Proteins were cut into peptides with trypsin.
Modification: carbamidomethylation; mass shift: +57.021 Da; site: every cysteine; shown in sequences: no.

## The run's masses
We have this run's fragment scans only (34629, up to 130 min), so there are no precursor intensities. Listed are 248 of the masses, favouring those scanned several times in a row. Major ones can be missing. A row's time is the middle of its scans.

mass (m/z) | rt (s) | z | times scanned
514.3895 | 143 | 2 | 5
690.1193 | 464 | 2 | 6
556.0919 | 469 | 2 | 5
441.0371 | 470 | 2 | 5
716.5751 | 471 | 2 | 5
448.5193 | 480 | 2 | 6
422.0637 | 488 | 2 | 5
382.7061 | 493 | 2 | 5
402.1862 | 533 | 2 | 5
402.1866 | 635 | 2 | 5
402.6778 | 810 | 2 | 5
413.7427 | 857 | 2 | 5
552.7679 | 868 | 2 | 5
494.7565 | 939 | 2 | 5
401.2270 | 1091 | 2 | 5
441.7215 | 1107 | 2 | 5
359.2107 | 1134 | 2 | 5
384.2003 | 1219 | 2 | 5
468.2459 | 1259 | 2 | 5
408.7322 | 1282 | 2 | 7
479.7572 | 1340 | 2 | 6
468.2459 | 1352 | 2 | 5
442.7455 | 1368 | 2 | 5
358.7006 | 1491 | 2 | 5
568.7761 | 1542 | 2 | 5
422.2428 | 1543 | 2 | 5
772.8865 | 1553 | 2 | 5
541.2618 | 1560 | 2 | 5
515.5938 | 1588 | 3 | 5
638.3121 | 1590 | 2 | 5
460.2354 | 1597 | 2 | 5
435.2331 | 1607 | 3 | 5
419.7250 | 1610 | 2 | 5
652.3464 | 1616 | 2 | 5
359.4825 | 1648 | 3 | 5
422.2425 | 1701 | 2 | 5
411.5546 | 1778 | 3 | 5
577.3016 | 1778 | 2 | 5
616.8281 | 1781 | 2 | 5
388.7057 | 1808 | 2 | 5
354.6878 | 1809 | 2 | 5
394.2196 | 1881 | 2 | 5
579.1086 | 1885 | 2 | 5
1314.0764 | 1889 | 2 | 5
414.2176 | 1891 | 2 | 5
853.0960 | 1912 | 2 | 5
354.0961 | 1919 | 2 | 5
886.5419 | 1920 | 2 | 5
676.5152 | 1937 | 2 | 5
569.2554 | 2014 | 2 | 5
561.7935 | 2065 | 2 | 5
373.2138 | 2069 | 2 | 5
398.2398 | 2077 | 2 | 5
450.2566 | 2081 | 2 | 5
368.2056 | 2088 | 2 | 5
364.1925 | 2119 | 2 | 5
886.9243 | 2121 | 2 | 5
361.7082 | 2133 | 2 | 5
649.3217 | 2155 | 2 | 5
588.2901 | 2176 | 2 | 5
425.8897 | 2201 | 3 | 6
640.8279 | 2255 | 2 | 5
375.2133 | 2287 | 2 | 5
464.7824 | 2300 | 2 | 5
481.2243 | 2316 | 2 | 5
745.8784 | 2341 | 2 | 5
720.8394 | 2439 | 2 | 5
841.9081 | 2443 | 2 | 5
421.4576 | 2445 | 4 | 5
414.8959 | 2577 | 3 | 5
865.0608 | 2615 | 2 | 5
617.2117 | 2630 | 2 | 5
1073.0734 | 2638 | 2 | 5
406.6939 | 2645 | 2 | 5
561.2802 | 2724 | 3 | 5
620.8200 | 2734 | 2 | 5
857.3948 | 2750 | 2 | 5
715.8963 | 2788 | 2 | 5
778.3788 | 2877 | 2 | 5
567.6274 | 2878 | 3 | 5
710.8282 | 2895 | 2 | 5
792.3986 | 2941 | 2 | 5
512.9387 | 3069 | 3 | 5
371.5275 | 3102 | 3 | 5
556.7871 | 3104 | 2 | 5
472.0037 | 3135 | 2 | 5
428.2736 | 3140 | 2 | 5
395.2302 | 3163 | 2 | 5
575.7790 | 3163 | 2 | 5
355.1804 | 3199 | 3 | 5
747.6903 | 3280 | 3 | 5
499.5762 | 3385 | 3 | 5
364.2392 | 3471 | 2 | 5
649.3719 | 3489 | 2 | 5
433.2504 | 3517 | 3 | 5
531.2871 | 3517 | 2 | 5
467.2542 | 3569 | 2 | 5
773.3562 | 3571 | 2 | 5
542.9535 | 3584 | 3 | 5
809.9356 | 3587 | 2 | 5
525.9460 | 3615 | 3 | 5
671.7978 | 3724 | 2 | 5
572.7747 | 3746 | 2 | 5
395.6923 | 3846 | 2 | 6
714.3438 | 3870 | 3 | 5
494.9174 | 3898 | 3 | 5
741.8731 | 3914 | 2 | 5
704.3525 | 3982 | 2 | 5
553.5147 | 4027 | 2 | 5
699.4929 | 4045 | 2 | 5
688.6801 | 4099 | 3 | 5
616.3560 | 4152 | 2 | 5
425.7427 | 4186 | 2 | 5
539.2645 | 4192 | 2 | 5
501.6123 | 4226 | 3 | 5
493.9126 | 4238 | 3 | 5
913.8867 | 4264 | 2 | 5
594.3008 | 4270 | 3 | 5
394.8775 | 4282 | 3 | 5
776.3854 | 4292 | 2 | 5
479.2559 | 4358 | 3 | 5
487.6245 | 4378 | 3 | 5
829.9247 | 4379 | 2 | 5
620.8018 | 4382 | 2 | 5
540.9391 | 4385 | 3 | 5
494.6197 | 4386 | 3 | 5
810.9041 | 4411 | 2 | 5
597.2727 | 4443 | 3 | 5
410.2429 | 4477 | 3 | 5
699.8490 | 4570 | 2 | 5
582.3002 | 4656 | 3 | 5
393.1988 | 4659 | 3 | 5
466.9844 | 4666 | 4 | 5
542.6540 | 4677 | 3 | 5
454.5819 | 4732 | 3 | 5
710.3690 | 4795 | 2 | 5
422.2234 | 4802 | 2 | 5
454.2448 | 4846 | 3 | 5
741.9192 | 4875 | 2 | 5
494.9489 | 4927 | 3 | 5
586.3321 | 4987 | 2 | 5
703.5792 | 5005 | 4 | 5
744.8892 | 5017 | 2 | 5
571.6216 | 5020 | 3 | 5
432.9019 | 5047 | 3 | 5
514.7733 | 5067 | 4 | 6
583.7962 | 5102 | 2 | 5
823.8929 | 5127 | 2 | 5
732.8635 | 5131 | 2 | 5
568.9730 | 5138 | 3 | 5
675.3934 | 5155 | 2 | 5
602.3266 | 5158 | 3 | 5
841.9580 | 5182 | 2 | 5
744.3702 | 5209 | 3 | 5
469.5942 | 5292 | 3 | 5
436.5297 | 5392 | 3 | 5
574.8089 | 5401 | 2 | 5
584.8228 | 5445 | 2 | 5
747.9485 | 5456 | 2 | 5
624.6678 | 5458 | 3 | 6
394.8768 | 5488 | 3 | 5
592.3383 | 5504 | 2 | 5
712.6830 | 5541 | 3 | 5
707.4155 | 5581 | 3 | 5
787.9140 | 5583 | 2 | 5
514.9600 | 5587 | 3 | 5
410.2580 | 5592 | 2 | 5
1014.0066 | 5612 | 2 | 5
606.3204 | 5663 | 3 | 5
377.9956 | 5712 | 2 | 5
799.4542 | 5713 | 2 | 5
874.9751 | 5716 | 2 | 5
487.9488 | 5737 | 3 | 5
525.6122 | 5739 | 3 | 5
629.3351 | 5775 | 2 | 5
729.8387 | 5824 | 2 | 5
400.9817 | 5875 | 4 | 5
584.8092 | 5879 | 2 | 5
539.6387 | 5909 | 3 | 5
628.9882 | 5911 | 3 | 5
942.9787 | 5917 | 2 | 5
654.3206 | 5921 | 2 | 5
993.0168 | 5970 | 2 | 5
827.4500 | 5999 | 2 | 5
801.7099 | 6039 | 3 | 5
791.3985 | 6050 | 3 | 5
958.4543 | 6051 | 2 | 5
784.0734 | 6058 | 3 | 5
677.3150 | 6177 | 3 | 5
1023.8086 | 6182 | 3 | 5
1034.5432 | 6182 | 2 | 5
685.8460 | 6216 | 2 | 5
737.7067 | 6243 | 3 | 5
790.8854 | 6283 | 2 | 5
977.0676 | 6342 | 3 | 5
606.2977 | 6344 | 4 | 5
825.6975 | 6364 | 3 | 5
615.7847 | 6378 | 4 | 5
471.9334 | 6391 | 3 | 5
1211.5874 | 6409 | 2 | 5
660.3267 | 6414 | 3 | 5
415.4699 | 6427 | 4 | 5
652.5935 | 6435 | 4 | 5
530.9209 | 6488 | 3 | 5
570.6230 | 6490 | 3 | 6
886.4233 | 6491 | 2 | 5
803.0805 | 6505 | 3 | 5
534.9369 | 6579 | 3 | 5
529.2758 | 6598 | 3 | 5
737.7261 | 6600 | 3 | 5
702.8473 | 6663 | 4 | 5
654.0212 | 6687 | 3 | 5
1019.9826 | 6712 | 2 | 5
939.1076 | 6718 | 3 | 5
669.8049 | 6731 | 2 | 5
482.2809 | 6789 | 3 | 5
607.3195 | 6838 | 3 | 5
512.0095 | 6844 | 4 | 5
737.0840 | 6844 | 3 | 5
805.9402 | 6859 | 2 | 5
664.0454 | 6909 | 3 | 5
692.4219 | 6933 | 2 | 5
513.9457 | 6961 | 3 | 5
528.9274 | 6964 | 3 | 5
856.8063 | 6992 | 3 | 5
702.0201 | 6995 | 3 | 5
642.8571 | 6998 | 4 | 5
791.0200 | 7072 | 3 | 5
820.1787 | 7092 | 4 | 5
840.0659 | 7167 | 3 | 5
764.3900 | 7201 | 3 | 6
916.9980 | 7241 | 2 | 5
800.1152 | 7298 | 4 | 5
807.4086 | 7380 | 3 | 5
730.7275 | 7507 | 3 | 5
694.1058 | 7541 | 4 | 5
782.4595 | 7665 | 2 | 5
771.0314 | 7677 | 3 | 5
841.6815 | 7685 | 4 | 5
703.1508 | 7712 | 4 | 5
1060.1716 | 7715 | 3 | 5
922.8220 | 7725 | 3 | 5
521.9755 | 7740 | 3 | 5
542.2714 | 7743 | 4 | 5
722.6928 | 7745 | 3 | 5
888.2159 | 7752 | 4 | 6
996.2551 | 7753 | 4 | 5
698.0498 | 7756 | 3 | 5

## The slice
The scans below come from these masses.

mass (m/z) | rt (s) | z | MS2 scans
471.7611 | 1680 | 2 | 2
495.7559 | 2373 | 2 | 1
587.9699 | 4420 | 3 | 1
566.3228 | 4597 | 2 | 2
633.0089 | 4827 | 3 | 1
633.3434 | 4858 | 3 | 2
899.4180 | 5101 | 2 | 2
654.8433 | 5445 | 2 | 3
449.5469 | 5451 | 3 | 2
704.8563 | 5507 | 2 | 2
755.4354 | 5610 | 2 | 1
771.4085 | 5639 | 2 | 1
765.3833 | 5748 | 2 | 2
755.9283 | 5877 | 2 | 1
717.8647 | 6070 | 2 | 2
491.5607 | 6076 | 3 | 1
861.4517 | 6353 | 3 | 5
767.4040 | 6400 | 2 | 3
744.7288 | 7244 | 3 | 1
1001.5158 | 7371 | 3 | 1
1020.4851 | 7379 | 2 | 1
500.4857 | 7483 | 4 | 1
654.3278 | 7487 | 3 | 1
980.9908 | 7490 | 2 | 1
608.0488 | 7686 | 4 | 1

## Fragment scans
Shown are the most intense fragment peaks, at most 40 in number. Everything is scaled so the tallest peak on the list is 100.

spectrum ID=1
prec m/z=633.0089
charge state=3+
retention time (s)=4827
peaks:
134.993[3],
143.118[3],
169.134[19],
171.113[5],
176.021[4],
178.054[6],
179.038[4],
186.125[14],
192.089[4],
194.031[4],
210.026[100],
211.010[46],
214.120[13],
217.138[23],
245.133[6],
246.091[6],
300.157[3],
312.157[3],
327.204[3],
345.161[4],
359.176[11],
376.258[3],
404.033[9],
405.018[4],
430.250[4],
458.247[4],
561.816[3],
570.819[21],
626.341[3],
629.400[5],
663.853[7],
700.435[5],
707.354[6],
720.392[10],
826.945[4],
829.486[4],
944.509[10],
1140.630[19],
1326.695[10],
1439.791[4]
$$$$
Assigned peaks:
a2	217.138
b2	245.133
int(IGE)	300.157
int(PVD)	312.157
int(NVI)	327.204
int(MNV)	345.161
b3	359.176
y3	376.258
a4	430.250
b4	458.247
y11-18^2+	561.816
y11^2+	570.819
y12-18^2+	626.341
y6	629.400
y13^2+	663.853
y7	700.435
y14^2+	720.392
y16^2+	826.945
y8	829.486
y9	944.509
y11	1140.630
y13	1326.695
y14	1439.791
Sequences that fit: {"IMNVIGEPVDEAGPVKTK": "almost certain"}

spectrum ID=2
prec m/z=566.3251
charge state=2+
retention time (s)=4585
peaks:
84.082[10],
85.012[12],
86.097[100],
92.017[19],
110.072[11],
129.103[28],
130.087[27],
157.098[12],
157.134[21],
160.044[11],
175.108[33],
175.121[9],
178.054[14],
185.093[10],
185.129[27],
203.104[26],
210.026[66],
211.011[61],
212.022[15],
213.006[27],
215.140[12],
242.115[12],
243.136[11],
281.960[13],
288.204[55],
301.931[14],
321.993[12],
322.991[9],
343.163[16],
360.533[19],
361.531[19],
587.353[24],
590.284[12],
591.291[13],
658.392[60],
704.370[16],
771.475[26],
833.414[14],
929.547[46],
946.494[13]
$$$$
Assigned peaks:
imm(L/I)	86.097
int(IA-28)	157.134
a2	175.108
y1	175.121
b2-18	185.093
int(IA)	185.129
b2	203.104
int(TI)	215.140
b3-18	242.115
y2	288.204
b4-18	343.163
y5	587.353
y6	658.392
y7	771.475
y9	929.547
Sequences that fit: {"TTGTIAALDLR": "almost certain"}

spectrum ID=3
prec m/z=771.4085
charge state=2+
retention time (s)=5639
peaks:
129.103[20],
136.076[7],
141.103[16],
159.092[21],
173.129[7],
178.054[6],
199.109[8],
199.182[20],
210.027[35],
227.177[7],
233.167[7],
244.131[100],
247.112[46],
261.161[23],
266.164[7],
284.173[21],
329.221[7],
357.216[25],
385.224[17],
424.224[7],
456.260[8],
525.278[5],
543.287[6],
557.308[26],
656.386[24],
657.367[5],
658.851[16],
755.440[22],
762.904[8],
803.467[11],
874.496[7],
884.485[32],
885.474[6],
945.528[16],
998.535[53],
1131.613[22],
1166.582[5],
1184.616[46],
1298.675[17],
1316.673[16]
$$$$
Assigned peaks:
y1-18	129.103
imm(W)	159.092
b3	244.131
y2-18	266.164
y2	284.173
a4	329.221
b4	357.216
y3	385.224
y4	456.260
y5	557.308
y7	755.440
y8	884.485
y9	998.535
y10	1184.616
Sequences that fit: {"SGVLWNEVVTATHK picked at isotope +1": "highly likely"}

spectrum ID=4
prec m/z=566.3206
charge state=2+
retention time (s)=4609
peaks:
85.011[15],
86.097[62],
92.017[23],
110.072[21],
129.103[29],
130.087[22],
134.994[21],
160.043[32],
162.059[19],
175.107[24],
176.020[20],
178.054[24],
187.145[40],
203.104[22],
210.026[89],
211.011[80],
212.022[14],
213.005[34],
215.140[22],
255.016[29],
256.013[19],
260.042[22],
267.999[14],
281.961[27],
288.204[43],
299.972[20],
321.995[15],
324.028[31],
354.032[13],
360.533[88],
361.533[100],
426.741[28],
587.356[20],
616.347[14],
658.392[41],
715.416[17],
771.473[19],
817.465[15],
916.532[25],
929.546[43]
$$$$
The same precursor as scan 2 and at about the same time. Recurring here: that scan's b2, y2, y5, y6, y7 and y9.
Assigned peaks:
imm(L/I)	86.097
a2	175.107
b2	203.104
y2	288.204
y5	587.356
y6	658.392
y7	771.473
y9	929.546
Sequences that fit: {"TTGTIAALDLR": "almost certain"}

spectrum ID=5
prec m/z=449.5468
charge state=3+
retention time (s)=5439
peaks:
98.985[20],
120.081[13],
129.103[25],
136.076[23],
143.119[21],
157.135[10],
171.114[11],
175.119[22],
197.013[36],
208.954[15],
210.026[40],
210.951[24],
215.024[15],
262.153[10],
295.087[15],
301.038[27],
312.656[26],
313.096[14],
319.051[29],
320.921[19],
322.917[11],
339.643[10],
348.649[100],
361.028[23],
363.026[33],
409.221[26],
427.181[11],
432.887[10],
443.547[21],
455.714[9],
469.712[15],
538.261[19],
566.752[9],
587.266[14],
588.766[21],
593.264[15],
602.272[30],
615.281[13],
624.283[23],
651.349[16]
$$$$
Assigned peaks:
imm(F)	120.081
a2	143.119
b2	171.114
y1	175.119
y2	262.153
y3	409.221
p-18^3+	443.547
y4	538.261
y10^2+	588.766
y11-18^2+	615.281
y11^2+	624.283
y5	651.349
Sequences that fit: {"VATALSDLEFSR plus a calcium ion in place of two protons (+37.947 Da), site not determined": "highly likely"}

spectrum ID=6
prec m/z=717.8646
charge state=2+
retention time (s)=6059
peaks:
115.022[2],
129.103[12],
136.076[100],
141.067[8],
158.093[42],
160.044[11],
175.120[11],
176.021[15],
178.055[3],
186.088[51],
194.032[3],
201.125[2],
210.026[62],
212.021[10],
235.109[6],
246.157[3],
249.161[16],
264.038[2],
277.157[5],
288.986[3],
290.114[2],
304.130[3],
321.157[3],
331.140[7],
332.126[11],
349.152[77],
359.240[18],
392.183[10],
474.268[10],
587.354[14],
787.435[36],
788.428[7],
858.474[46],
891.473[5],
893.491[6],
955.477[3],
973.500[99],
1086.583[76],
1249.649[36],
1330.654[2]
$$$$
Assigned peaks:
imm(Y)	136.076
a2	158.093
y1	175.120
b2	186.088
int(AY)	235.109
y2	246.157
int(YL-28)	249.161
int(YL)	277.157
a3	321.157
b3-18	331.140
b3-17	332.126
b3	349.152
y3	359.240
int(YLD)	392.183
y4	474.268
y5	587.354
y7	787.435
y8	858.474
y9	973.500
y10	1086.583
y11	1249.649
Sequences that fit: {"NAYLDAAELDIAR": "almost certain"}

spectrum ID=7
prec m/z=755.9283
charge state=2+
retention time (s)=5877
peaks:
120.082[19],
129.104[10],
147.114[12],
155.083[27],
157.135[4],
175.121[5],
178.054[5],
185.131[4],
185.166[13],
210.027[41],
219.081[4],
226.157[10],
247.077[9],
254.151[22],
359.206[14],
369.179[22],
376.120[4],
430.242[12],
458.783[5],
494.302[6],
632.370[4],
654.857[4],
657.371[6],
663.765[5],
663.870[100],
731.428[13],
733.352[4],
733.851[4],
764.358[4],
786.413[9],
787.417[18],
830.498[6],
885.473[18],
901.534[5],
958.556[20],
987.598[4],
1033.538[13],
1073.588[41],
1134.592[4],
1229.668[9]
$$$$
Assigned peaks:
y1-18	129.104
y1	147.114
int(PG)	155.083
a2	157.135
b2	185.131
int(PGV)	254.151
int(PGVN(+0.98))	369.179
y6	632.370
y14-18^2+	654.857
y14^2+	663.870
y7	731.428
y8	830.498
y9	901.534
y10	958.556
y11	1073.588
y13	1229.668
Sequences that fit: {"AIPGVN(+0.98)GAVVALTAEK": "almost certain"}

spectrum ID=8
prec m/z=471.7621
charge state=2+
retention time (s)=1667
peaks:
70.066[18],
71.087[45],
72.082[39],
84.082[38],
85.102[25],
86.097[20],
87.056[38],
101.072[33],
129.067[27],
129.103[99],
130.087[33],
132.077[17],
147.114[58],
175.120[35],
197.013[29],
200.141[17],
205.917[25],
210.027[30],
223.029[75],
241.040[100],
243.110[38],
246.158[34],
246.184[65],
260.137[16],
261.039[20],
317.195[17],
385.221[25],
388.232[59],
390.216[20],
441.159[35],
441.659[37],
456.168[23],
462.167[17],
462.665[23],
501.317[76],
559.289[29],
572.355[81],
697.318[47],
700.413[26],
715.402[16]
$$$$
Assigned peaks:
imm(L/I)	86.097
imm(N)	87.056
a2	101.072
b2	129.067
y1	175.120
b3	243.110
y2	246.158
y3	317.195
y4	388.232
y5	501.317
y6	572.355
y7	700.413
Sequences that fit: {"GANQALAAAR": "highly likely"}

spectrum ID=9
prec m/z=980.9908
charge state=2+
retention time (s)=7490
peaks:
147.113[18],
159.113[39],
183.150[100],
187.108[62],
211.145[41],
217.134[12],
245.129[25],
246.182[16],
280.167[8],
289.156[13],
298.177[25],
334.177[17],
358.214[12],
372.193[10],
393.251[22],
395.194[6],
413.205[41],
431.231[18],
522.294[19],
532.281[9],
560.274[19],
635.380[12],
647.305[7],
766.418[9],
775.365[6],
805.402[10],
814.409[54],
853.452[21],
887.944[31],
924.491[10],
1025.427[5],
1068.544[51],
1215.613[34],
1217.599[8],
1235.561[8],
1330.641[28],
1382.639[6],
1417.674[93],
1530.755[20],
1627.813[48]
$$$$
Assigned peaks:
y1	147.113
a2	159.113
int(PI-28)	183.150
b2	187.108
int(PI)	211.145
int(FP-28)	217.134
int(FP)	245.129
y2	246.182
int(PIS-18)	280.167
int(PIS)	298.177
b3	334.177
int(FPI)	358.214
y3	393.251
int(PISD)	413.205
b4	431.231
y4	522.294
int(PISDF)	560.274
y5	635.380
int(PISDFS)	647.305
y6	766.418
y15-18^2+	805.402
y15^2+	814.409
y7	853.452
y16^2+	887.944
y8	924.491
y10	1068.544
y11	1215.613
y12	1330.641
y13	1417.674
y14	1530.755
y15	1627.813
Sequences that fit: {"SVFPISDFSGASMLEFVK": "almost certain"}

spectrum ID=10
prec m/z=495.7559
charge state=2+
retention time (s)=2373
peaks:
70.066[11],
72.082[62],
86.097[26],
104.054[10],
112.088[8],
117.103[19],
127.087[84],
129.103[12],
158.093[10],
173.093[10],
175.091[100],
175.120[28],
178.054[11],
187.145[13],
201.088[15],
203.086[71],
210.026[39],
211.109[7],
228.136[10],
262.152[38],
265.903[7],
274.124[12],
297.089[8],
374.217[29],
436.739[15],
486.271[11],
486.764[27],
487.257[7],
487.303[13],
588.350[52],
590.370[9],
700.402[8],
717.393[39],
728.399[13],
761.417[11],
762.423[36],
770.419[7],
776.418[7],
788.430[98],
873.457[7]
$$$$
Assigned peaks:
imm(L/I)	86.097
imm(M)	104.054
imm(R-17)	112.088
y1-17	158.093
int(AE-28)	173.093
a2	175.091
y1	175.120
int(AE)	201.088
b2	203.086
b3	274.124
y3	374.217
y4	487.303
y5	588.350
y6	717.393
y7-18	770.419
y7	788.430
Sequences that fit: {"AMAETIAQR": "almost certain"}

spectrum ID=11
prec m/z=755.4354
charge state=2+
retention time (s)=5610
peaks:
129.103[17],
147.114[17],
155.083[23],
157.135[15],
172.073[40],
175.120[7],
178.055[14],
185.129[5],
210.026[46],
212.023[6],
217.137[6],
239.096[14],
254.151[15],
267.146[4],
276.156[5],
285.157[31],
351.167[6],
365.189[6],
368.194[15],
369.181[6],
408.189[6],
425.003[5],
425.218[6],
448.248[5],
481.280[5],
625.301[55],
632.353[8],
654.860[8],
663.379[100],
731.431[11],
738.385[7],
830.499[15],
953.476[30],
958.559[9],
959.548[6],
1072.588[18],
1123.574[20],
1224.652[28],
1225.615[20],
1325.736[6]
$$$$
Relative to scan 7, the neutral mass is about 0.99 Da lighter. The peaks in common include that scan's b2, y1, y7, y8 and y10. Shifted by that mass, divided by the ion's charge: that scan's y11 to 1072.588, y14^2+ to 663.379.
Assigned peaks:
y1-18	129.103
y1	147.114
a2	157.135
b2	185.129
int(PGV)	254.151
y2	276.156
int(PGVN)	368.194
int(PGVNG)	425.218
y4	448.248
y6	632.353
y14-17^2+	654.860
y14^2+	663.379
y7	731.431
y8	830.499
y10	958.559
y11	1072.588
y14	1325.736
Sequences that fit: {"AIPGVNGAVVALTAEK": "almost certain"}
Probable co-eluting peptide: NGLTGISQLPYSMK [z=2] - b2 172.073, b3 285.157, y3 365.189, y5 625.301, y6 738.385, y8 953.476

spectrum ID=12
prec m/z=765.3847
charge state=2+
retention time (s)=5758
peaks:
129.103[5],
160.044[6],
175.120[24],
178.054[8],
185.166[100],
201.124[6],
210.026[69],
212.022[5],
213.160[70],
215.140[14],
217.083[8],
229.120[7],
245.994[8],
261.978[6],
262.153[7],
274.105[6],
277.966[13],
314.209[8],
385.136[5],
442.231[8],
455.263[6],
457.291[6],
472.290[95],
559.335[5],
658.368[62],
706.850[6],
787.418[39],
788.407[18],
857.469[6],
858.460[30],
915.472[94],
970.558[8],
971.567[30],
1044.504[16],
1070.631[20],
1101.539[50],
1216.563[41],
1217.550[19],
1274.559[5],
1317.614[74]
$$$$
Assigned peaks:
y1	175.120
a2	185.166
int(LS)	201.124
b2	213.160
int(LT)	215.140
int(TD)	217.083
y2	262.153
int(TDG)	274.105
b3	314.209
y4-17	455.263
y4	472.290
y5	658.368
y13-18^2+	706.850
y6	787.418
y8	915.472
y10	1101.539
y11	1216.563
y12	1317.614
Sequences that fit: {"VLTDGEGAEWPLSR": "almost certain"}

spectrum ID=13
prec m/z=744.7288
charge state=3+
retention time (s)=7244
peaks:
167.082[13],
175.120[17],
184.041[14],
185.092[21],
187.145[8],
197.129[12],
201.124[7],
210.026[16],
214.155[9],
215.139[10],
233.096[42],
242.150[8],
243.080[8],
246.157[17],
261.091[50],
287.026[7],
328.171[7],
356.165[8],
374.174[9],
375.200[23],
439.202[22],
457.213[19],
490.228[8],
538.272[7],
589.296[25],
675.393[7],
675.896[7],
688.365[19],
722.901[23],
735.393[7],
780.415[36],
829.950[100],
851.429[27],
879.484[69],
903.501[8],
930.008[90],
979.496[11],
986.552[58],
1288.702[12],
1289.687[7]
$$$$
Assigned peaks:
y1	175.120
int(LT-28)	187.145
int(PV)	197.129
int(TV)	201.124
int(IQ-28)	214.155
int(LT)	215.139
a2	233.096
int(IQ)	242.150
b2-18	243.080
y2	246.157
b2	261.091
b3-18	356.165
b3	374.174
y3	375.200
b4-18	457.213
y4	490.228
y9-17^2+	538.272
y5	589.296
y6	688.365
y12^2+	722.901
y13^2+	780.415
y14^2+	829.950
y7	851.429
y15^2+	879.484
y16^2+	930.008
y8	979.496
y17^2+	986.552
y11	1288.702
Sequences that fit: {"EMLTVVDRPVIQYVVDEAR": "almost certain"}

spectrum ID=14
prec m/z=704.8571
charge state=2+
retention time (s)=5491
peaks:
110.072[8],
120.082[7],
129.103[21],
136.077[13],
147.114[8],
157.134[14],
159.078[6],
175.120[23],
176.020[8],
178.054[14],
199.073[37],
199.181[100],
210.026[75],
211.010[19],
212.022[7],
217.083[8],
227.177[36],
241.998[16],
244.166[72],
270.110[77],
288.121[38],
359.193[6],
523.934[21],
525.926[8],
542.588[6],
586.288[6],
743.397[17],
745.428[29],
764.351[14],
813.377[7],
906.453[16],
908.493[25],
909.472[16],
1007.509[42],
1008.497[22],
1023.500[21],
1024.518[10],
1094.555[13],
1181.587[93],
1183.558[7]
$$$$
Assigned peaks: none
Sequences that fit: no reliable match

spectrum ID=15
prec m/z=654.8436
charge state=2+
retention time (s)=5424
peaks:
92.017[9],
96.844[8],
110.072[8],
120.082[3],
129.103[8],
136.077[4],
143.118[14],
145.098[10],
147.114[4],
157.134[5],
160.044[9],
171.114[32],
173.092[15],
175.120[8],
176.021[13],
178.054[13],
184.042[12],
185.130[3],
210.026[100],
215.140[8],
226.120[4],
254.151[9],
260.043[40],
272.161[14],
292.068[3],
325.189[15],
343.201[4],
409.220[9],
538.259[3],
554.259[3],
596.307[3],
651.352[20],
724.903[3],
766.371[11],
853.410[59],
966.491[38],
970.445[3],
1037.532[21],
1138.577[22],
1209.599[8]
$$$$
Relative to scan 5, this peptide measures about 37.95 Da lighter. The peaks in common include that scan's b2, y1, y3, y4 and y5.
Assigned peaks:
imm(F)	120.082
a2	143.118
int(AT-28)	145.098
int(AL-28)	157.134
b2	171.114
int(AT)	173.092
y1	175.120
int(AL)	185.130
b3-18	254.151
b3	272.161
b4-18	325.189
b4	343.201
y3	409.220
y4	538.259
y11-18^2+	596.307
y5	651.352
y6	766.371
y7	853.410
y8	966.491
y9	1037.532
y10	1138.577
y11	1209.599
Sequences that fit: {"VATALSDLEFSR": "almost certain"}

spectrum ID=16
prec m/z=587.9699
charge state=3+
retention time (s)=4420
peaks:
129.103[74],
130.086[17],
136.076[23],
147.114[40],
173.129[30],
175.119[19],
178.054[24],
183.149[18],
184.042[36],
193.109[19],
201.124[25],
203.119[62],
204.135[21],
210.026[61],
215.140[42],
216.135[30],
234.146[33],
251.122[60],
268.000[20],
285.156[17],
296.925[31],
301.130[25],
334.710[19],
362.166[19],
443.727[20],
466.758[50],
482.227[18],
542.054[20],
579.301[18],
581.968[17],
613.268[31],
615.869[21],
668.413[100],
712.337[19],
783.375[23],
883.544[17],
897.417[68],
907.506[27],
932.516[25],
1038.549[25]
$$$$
Assigned peaks:
imm(Y)	136.076
y1	175.119
y6^2+	334.710
p-18^3+	581.968
y11^2+	615.869
y6	668.413
y8	883.544
Sequences that fit: {"QGGCEAYISKPISVPR": "highly likely"}
Probable co-eluting peptide: FMNAVMYDGK [z=2] - y1 147.114, y2 204.135, y4 482.227, y5 613.268, y6 712.337, y7 783.375, y8 897.417

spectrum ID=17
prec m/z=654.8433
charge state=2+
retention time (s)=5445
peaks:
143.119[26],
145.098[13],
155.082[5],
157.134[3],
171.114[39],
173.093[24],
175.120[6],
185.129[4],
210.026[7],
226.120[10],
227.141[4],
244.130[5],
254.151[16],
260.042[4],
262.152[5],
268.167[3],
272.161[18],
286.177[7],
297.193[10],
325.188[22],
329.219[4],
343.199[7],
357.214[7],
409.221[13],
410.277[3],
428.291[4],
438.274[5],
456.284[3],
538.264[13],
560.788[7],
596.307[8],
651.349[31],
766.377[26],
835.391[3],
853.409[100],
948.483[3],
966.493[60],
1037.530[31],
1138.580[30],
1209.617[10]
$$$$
The same precursor as scan 15 and at about the same time. Shared peaks include that scan's y4, y5, y6, y7, y8, y9, y10 and y11.
Assigned peaks:
a2	143.119
int(AT-28)	145.098
int(AT-18)	155.082
int(AL-28)	157.134
b2	171.114
int(AT)	173.093
y1	175.120
int(AL)	185.129
int(ATA-18)	226.120
int(ATA)	244.130
b3-18	254.151
y2	262.152
int(TAL-18)	268.167
b3	272.161
int(TAL)	286.177
b4-18	325.188
b4	343.199
int(ATAL)	357.214
y3	409.221
a5	428.291
b5-18	438.274
b5	456.284
y4	538.264
y10-18^2+	560.788
y11-18^2+	596.307
y5	651.349
y6	766.377
y7-18	835.391
y7	853.409
y8-18	948.483
y8	966.493
y9	1037.530
y10	1138.580
y11	1209.617
Sequences that fit: {"VATALSDLEFSR": "almost certain"}

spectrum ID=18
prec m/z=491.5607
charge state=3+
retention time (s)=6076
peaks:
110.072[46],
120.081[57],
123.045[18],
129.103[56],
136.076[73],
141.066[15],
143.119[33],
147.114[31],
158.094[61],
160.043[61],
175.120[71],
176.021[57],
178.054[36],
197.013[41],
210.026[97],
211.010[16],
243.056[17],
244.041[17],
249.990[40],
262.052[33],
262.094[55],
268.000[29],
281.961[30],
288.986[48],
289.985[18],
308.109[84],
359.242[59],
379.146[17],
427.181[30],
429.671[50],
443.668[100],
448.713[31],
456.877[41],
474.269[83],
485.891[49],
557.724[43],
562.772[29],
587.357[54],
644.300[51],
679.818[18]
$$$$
Relative to scan 6, the neutral mass is about 37.95 Da heavier. Recurring here: that scan's y1, y3, y4 and y5.
Assigned peaks:
imm(Y)	136.076
a2	158.094
y1	175.120
y3	359.242
y4	474.269
p-17^3+	485.891
y10^2+	562.772
y5	587.357
y11^2+	644.300
y12^2+	679.818
Sequences that fit: {"NAYLDAAELDIAR plus a calcium ion in place of two protons (+37.947 Da), site not determined": "highly likely"}

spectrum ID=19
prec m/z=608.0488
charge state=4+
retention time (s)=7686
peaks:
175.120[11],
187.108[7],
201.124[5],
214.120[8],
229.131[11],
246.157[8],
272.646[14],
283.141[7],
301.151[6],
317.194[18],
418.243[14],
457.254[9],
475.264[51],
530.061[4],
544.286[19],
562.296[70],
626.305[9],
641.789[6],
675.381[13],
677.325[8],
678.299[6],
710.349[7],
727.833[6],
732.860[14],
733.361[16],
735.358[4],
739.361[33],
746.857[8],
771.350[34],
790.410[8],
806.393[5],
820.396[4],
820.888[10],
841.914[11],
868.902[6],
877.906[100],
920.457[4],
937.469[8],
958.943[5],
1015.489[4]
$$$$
Assigned peaks: none
Sequences that fit: none found

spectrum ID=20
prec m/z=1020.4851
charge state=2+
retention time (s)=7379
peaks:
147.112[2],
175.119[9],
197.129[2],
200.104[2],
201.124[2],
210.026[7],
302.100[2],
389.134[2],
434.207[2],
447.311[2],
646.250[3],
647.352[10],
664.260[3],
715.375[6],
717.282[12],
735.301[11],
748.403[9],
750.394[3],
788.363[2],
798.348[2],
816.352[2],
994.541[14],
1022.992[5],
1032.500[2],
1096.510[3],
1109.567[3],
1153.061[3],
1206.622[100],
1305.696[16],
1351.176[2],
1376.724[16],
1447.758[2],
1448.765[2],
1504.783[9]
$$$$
Assigned peaks:
y1	175.119
int(VP)	197.129
int(GAA)	200.104
int(VT)	201.124
b3	302.100
b4	389.134
b7-18	646.250
y5	647.352
b7	664.260
y13-18^2+	715.375
b8-18	717.282
b8	735.301
y6	748.403
b9-18	816.352
y8	994.541
y9	1109.567
y10	1206.622
y11	1305.696
y12	1376.724
y13	1447.758
y13 isotope	1448.765
y14	1504.783
Sequences that fit: {"DGESFGAAVPDFVTPEFVR": "almost certain"}

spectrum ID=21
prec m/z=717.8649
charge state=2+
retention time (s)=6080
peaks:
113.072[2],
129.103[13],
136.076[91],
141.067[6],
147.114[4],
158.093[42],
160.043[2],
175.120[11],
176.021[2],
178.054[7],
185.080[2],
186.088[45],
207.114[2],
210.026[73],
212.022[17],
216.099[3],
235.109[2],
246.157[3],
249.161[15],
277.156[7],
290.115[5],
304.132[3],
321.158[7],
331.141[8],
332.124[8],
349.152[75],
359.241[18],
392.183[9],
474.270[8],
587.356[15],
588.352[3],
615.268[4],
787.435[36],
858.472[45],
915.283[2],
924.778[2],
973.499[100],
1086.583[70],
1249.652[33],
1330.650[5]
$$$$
Same precursor as scan 6 and at about the same time. The peaks in common include scan 6's y3, y4, y5, y7, y8, y9, y10 and y11.
Assigned peaks:
imm(Y)	136.076
a2	158.093
y1	175.120
b2	186.088
int(AY-28)	207.114
int(AY)	235.109
y2	246.157
int(YL-28)	249.161
int(YL)	277.156
a3	321.158
b3-18	331.141
b3-17	332.124
b3	349.152
y3	359.241
int(YLD)	392.183
y4	474.270
y5	587.356
y7	787.435
y8	858.472
y9	973.499
y10	1086.583
y11	1249.652
Sequences that fit: {"NAYLDAAELDIAR": "almost certain"}

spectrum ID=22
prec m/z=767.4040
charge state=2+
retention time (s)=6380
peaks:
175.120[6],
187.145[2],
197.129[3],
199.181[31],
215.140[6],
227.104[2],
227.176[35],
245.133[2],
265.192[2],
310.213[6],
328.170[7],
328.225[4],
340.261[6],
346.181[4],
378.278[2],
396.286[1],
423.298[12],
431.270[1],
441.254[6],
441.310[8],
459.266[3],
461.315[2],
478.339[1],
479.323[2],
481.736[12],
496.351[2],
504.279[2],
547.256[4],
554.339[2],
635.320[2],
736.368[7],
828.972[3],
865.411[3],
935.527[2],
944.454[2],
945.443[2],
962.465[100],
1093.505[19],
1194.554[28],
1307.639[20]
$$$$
Assigned peaks:
y1	175.120
int(LT-28)	187.145
int(LT-18)	197.129
a2	199.181
int(LT)	215.140
int(PE)	227.104
b2	227.176
int(ILT-18)	310.213
int(LTM-18)	328.170
int(ILT)	328.225
b3	340.261
int(LTM)	346.181
b4-18	423.298
b4	441.310
int(ILTM)	459.266
y8^2+	481.736
y4	504.279
y9^2+	547.256
b5-18	554.339
y5	635.320
y6	736.368
y7	865.411
y8-18	944.454
y8-17	945.443
y8	962.465
y9	1093.505
y10	1194.554
y11	1307.639
Sequences that fit: {"LILTMPETMSIER": "almost certain"}

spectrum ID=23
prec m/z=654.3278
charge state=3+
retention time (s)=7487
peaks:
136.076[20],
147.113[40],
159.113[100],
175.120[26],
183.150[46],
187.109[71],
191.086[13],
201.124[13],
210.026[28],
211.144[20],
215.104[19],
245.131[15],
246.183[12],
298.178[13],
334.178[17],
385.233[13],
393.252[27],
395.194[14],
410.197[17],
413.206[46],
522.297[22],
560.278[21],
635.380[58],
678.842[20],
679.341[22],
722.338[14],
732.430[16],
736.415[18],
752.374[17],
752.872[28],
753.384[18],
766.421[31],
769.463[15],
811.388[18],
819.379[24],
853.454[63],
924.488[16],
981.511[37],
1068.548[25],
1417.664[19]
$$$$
The same neutral mass as scan 9, at another charge and at about the same time. Shared peaks include scan 9's y3, y4, y5, y6, y7, y8, y10 and y13.
Assigned peaks:
y1	147.113
a2	159.113
int(PI-28)	183.150
b2	187.109
int(IS)	201.124
int(PI)	211.144
int(FP)	245.131
y2	246.183
int(PIS)	298.178
b3	334.178
y3	393.252
int(PISD)	413.206
y4	522.297
int(PISDF)	560.278
y5	635.380
y6	766.421
y7	853.454
y8	924.488
y9	981.511
y10	1068.548
y13	1417.664
Sequences that fit: {"SVFPISDFSGASMLEFVK": "almost certain"}

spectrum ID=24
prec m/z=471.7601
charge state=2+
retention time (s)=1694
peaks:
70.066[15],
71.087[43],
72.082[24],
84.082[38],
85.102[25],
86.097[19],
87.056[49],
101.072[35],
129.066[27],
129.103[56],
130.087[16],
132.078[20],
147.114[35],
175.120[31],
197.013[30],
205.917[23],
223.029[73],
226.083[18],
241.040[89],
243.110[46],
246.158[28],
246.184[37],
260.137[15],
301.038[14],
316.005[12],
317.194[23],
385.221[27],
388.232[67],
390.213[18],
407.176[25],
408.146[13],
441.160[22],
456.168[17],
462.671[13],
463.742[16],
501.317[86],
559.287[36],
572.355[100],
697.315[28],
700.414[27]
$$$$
The same precursor as scan 8 and at about the same time. Recurring here: scan 8's b3, y1, y2, y3, y4, y5, y6 and y7.
Assigned peaks:
imm(L/I)	86.097
imm(N)	87.056
a2	101.072
b2	129.066
y1	175.120
b3-17	226.083
b3	243.110
y2	246.158
y3	317.194
y4	388.232
y5	501.317
y6	572.355
y7	700.414
Sequences that fit: {"GANQALAAAR": "almost certain"}

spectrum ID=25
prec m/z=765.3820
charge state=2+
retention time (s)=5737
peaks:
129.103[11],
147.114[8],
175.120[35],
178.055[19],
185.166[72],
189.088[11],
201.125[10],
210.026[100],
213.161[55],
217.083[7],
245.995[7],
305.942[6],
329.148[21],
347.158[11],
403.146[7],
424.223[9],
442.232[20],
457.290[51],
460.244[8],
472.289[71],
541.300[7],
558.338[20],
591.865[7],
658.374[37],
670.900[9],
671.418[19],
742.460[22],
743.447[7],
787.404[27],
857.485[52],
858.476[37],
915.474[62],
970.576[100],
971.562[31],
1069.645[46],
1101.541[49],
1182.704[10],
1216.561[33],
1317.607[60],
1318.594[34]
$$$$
The same precursor as scan 12 and at about the same time. The peaks in common include that scan's y1, y4, y5, y6, y8, y10, y11 and y12.
Assigned peaks:
y1	175.120
a2	185.166
int(TD-28)	189.088
int(LS)	201.125
b2	213.161
int(TD)	217.083
int(TDGE)	403.146
y4	472.289
y5	658.374
y6	787.404
y8	915.474
y10	1101.541
y11	1216.561
y12	1317.607
Sequences that fit: {"VLTDGEGAEWPLSR": "almost certain"}

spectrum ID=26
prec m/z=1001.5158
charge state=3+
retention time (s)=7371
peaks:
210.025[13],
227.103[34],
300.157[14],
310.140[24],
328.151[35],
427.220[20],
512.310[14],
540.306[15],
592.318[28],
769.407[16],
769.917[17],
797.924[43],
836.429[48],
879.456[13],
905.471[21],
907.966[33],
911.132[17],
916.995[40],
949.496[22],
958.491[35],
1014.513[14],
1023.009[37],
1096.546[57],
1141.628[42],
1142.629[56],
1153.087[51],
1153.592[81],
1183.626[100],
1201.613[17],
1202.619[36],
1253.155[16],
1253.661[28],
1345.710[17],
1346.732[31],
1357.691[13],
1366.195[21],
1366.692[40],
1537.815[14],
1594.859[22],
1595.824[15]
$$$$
Assigned peaks:
int(PE)	227.103
int(EVA)	300.157
int(PET-18)	310.140
int(PET)	328.151
int(PETV)	427.220
int(PETVL)	540.306
y11^2+	592.318
y15^2+	769.407
y16^2+	797.924
y8	836.429
y17^2+	879.456
y18^2+	907.966
y26^3+	911.132
y19^2+	958.491
y20^2+	1023.009
y21^2+	1096.546
y22^2+	1153.087
y22^2+ isotope	1153.592
y11	1183.626
y23^2+	1202.619
y24^2+	1253.155
y24^2+ isotope	1253.661
y26-17^2+	1357.691
y26^2+	1366.195
y26^2+ isotope	1366.692
y15	1537.815
Sequences that fit: {"TGLPETVLFETGYGPSGLPHIGTFGEVAR": "highly likely", "TGLPETVIFETGYGPSGLPHIGTFGEVAR": "less likely"}
Leucine and isoleucine cannot be told apart here.

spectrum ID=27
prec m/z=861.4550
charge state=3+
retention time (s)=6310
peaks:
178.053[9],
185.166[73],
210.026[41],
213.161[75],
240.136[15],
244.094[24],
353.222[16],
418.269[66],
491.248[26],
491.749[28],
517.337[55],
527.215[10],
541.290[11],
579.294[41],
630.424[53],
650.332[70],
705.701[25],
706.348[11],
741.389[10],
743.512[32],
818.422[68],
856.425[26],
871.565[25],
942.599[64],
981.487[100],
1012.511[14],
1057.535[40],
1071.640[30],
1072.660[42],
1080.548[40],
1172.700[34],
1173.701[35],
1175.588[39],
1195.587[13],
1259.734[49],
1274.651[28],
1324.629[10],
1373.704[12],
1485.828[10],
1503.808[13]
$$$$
Assigned peaks:
int(LV-28)	185.166
int(LV)	213.161
int(APA)	240.136
int(DQ)	244.094
y4	418.269
b9^2+	491.248
b9^2+ isotope	491.749
y5	517.337
b5	579.294
y6	630.424
b6	650.332
y7	743.512
b8	818.422
y8	871.565
y9	942.599
b9	981.487
y10	1071.640
b10	1080.548
y11	1172.700
y11 isotope	1173.701
b11	1195.587
y12	1259.734
Sequences that fit: {"AIHQEAPAYVDQSTEAQILVTGIK": "almost certain"}

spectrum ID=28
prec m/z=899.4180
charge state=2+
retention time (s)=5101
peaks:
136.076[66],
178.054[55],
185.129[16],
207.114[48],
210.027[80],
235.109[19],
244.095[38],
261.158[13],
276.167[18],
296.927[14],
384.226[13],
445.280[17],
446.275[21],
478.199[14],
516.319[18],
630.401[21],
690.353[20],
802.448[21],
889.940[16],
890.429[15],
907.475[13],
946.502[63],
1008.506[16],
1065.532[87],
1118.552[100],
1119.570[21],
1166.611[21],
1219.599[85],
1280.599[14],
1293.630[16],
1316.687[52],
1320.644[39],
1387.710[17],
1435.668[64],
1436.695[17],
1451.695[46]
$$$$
Assigned peaks:
int(LA)	185.129
a2	207.114
b2	235.109
int(QD)	244.095
y2	276.167
y4	446.275
b4	478.199
y6	630.401
y8	802.448
y10	946.502
y12	1118.552
y13	1219.599
y14	1320.644
y15	1435.668
Sequences that fit: {"SFQDTTGDGSGDLAGITR": "almost certain"}

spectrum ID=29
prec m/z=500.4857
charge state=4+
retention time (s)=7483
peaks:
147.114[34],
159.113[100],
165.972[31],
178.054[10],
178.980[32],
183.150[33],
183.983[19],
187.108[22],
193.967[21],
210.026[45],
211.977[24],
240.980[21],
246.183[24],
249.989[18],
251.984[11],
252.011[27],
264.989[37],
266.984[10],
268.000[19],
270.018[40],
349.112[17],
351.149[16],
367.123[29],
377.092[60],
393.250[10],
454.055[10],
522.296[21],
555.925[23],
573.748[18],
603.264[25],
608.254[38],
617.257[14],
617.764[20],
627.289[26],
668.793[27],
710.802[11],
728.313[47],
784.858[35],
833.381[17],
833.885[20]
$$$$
Assigned peaks:
y1	147.114
a2	159.113
b2	187.108
y2	246.183
y3	393.250
y4	522.296
y13^2+	728.313
y14^2+	784.858
y15^2+	833.381
y15^2+ isotope	833.885
Sequences that fit: {"SVFPISDFSGASMLEFVK plus a calcium ion in place of two protons (+37.947 Da), site not determined": "about even"}

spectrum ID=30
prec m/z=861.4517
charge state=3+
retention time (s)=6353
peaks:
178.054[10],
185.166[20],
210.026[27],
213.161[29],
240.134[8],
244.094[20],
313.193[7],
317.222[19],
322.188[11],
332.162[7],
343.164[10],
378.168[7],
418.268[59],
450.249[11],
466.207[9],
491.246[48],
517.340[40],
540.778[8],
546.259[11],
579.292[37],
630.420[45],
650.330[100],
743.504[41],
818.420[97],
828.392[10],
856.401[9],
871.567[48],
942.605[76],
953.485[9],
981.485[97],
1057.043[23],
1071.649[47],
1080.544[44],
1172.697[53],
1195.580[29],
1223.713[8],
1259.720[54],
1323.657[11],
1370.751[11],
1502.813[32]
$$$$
The same precursor as scan 27. Shared peaks include that scan's y5, y6, y7, y8, y9, y10, y11 and y12.
Assigned peaks:
int(LV-28)	185.166
int(LV)	213.161
int(APA)	240.134
int(DQ)	244.094
y3	317.222
b3	322.188
int(PAY)	332.162
int(VDQ)	343.164
int(YVD)	378.168
y4	418.268
b4	450.249
int(HQEA)	466.207
b9^2+	491.246
y5	517.340
b10^2+	540.778
int(PAYVD)	546.259
b5	579.292
y6	630.420
b6	650.330
y7	743.504
b8	818.420
b16^2+	856.401
y8	871.567
y9	942.605
a9	953.485
b9	981.485
y10	1071.649
b10	1080.544
y11	1172.697
b11	1195.580
y12	1259.720
y13-17	1370.751
y14	1502.813
Sequences that fit: {"AIHQEAPAYVDQSTEAQILVTGIK": "almost certain"}

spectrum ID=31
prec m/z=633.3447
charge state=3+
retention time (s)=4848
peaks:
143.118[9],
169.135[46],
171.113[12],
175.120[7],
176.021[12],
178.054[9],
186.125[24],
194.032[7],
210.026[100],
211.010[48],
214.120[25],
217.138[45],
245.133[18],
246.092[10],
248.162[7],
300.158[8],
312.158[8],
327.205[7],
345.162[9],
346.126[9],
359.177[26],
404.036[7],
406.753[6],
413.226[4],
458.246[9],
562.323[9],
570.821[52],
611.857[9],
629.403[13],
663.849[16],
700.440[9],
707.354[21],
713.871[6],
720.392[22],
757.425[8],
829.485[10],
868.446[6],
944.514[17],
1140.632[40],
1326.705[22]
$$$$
Assigned peaks:
int(IG-28)	143.118
int(IG)	171.113
int(NV-28)	186.125
int(NV)	214.120
a2	217.138
b2	245.133
int(MN)	246.092
y2	248.162
int(IGE)	300.158
int(PVD)	312.158
int(NVI)	327.205
int(MNV)	345.162
b3	359.177
b4	458.246
y11^2+	570.821
y6	629.403
y13^2+	663.849
y7	700.440
y14^2+	720.392
y8	829.485
y9	944.514
y11	1140.632
y13	1326.705
Sequences that fit: {"IMNVIGEPVDEAGPVKTK picked at isotope +1": "almost certain"}

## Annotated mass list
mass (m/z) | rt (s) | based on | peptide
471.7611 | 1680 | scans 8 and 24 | GANQALAAAR
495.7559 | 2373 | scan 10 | AMAETIAQR
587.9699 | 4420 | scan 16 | QGGCEAYISKPISVPR
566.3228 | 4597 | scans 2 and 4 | TTGTIAALDLR
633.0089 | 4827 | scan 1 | IMNVIGEPVDEAGPVKTK
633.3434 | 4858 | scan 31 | IMNVIGEPVDEAGPVKTK picked at isotope +1
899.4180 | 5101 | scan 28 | SFQDTTGDGSGDLAGITR
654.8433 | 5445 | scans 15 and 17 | VATALSDLEFSR
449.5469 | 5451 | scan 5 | VATALSDLEFSR plus a calcium ion in place of two protons (+37.947 Da), site not determined
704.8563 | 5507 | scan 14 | unknown
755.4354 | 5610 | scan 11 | AIPGVNGAVVALTAEK
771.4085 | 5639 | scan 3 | SGVLWNEVVTATHK picked at isotope +1
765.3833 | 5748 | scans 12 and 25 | VLTDGEGAEWPLSR
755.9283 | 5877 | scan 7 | AIPGVN(+0.98)GAVVALTAEK
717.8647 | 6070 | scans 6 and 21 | NAYLDAAELDIAR
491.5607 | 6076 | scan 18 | NAYLDAAELDIAR + a calcium ion in place of two protons (+37.947 Da) (site open)
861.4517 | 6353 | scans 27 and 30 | AIHQEAPAYVDQSTEAQILVTGIK
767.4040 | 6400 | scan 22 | LILTMPETMSIER
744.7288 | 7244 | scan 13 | EMLTVVDRPVIQYVVDEAR
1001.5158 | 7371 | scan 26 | TGLPETVLFETGYGPSGLPHIGTFGEVAR
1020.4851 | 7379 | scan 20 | DGESFGAAVPDFVTPEFVR
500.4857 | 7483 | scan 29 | SVFPISDFSGASMLEFVK with a calcium ion in place of two protons (+37.947 Da) (unlocalised) (only a guess)
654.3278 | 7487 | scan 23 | SVFPISDFSGASMLEFVK
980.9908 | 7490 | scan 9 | SVFPISDFSGASMLEFVK
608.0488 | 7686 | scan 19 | unknown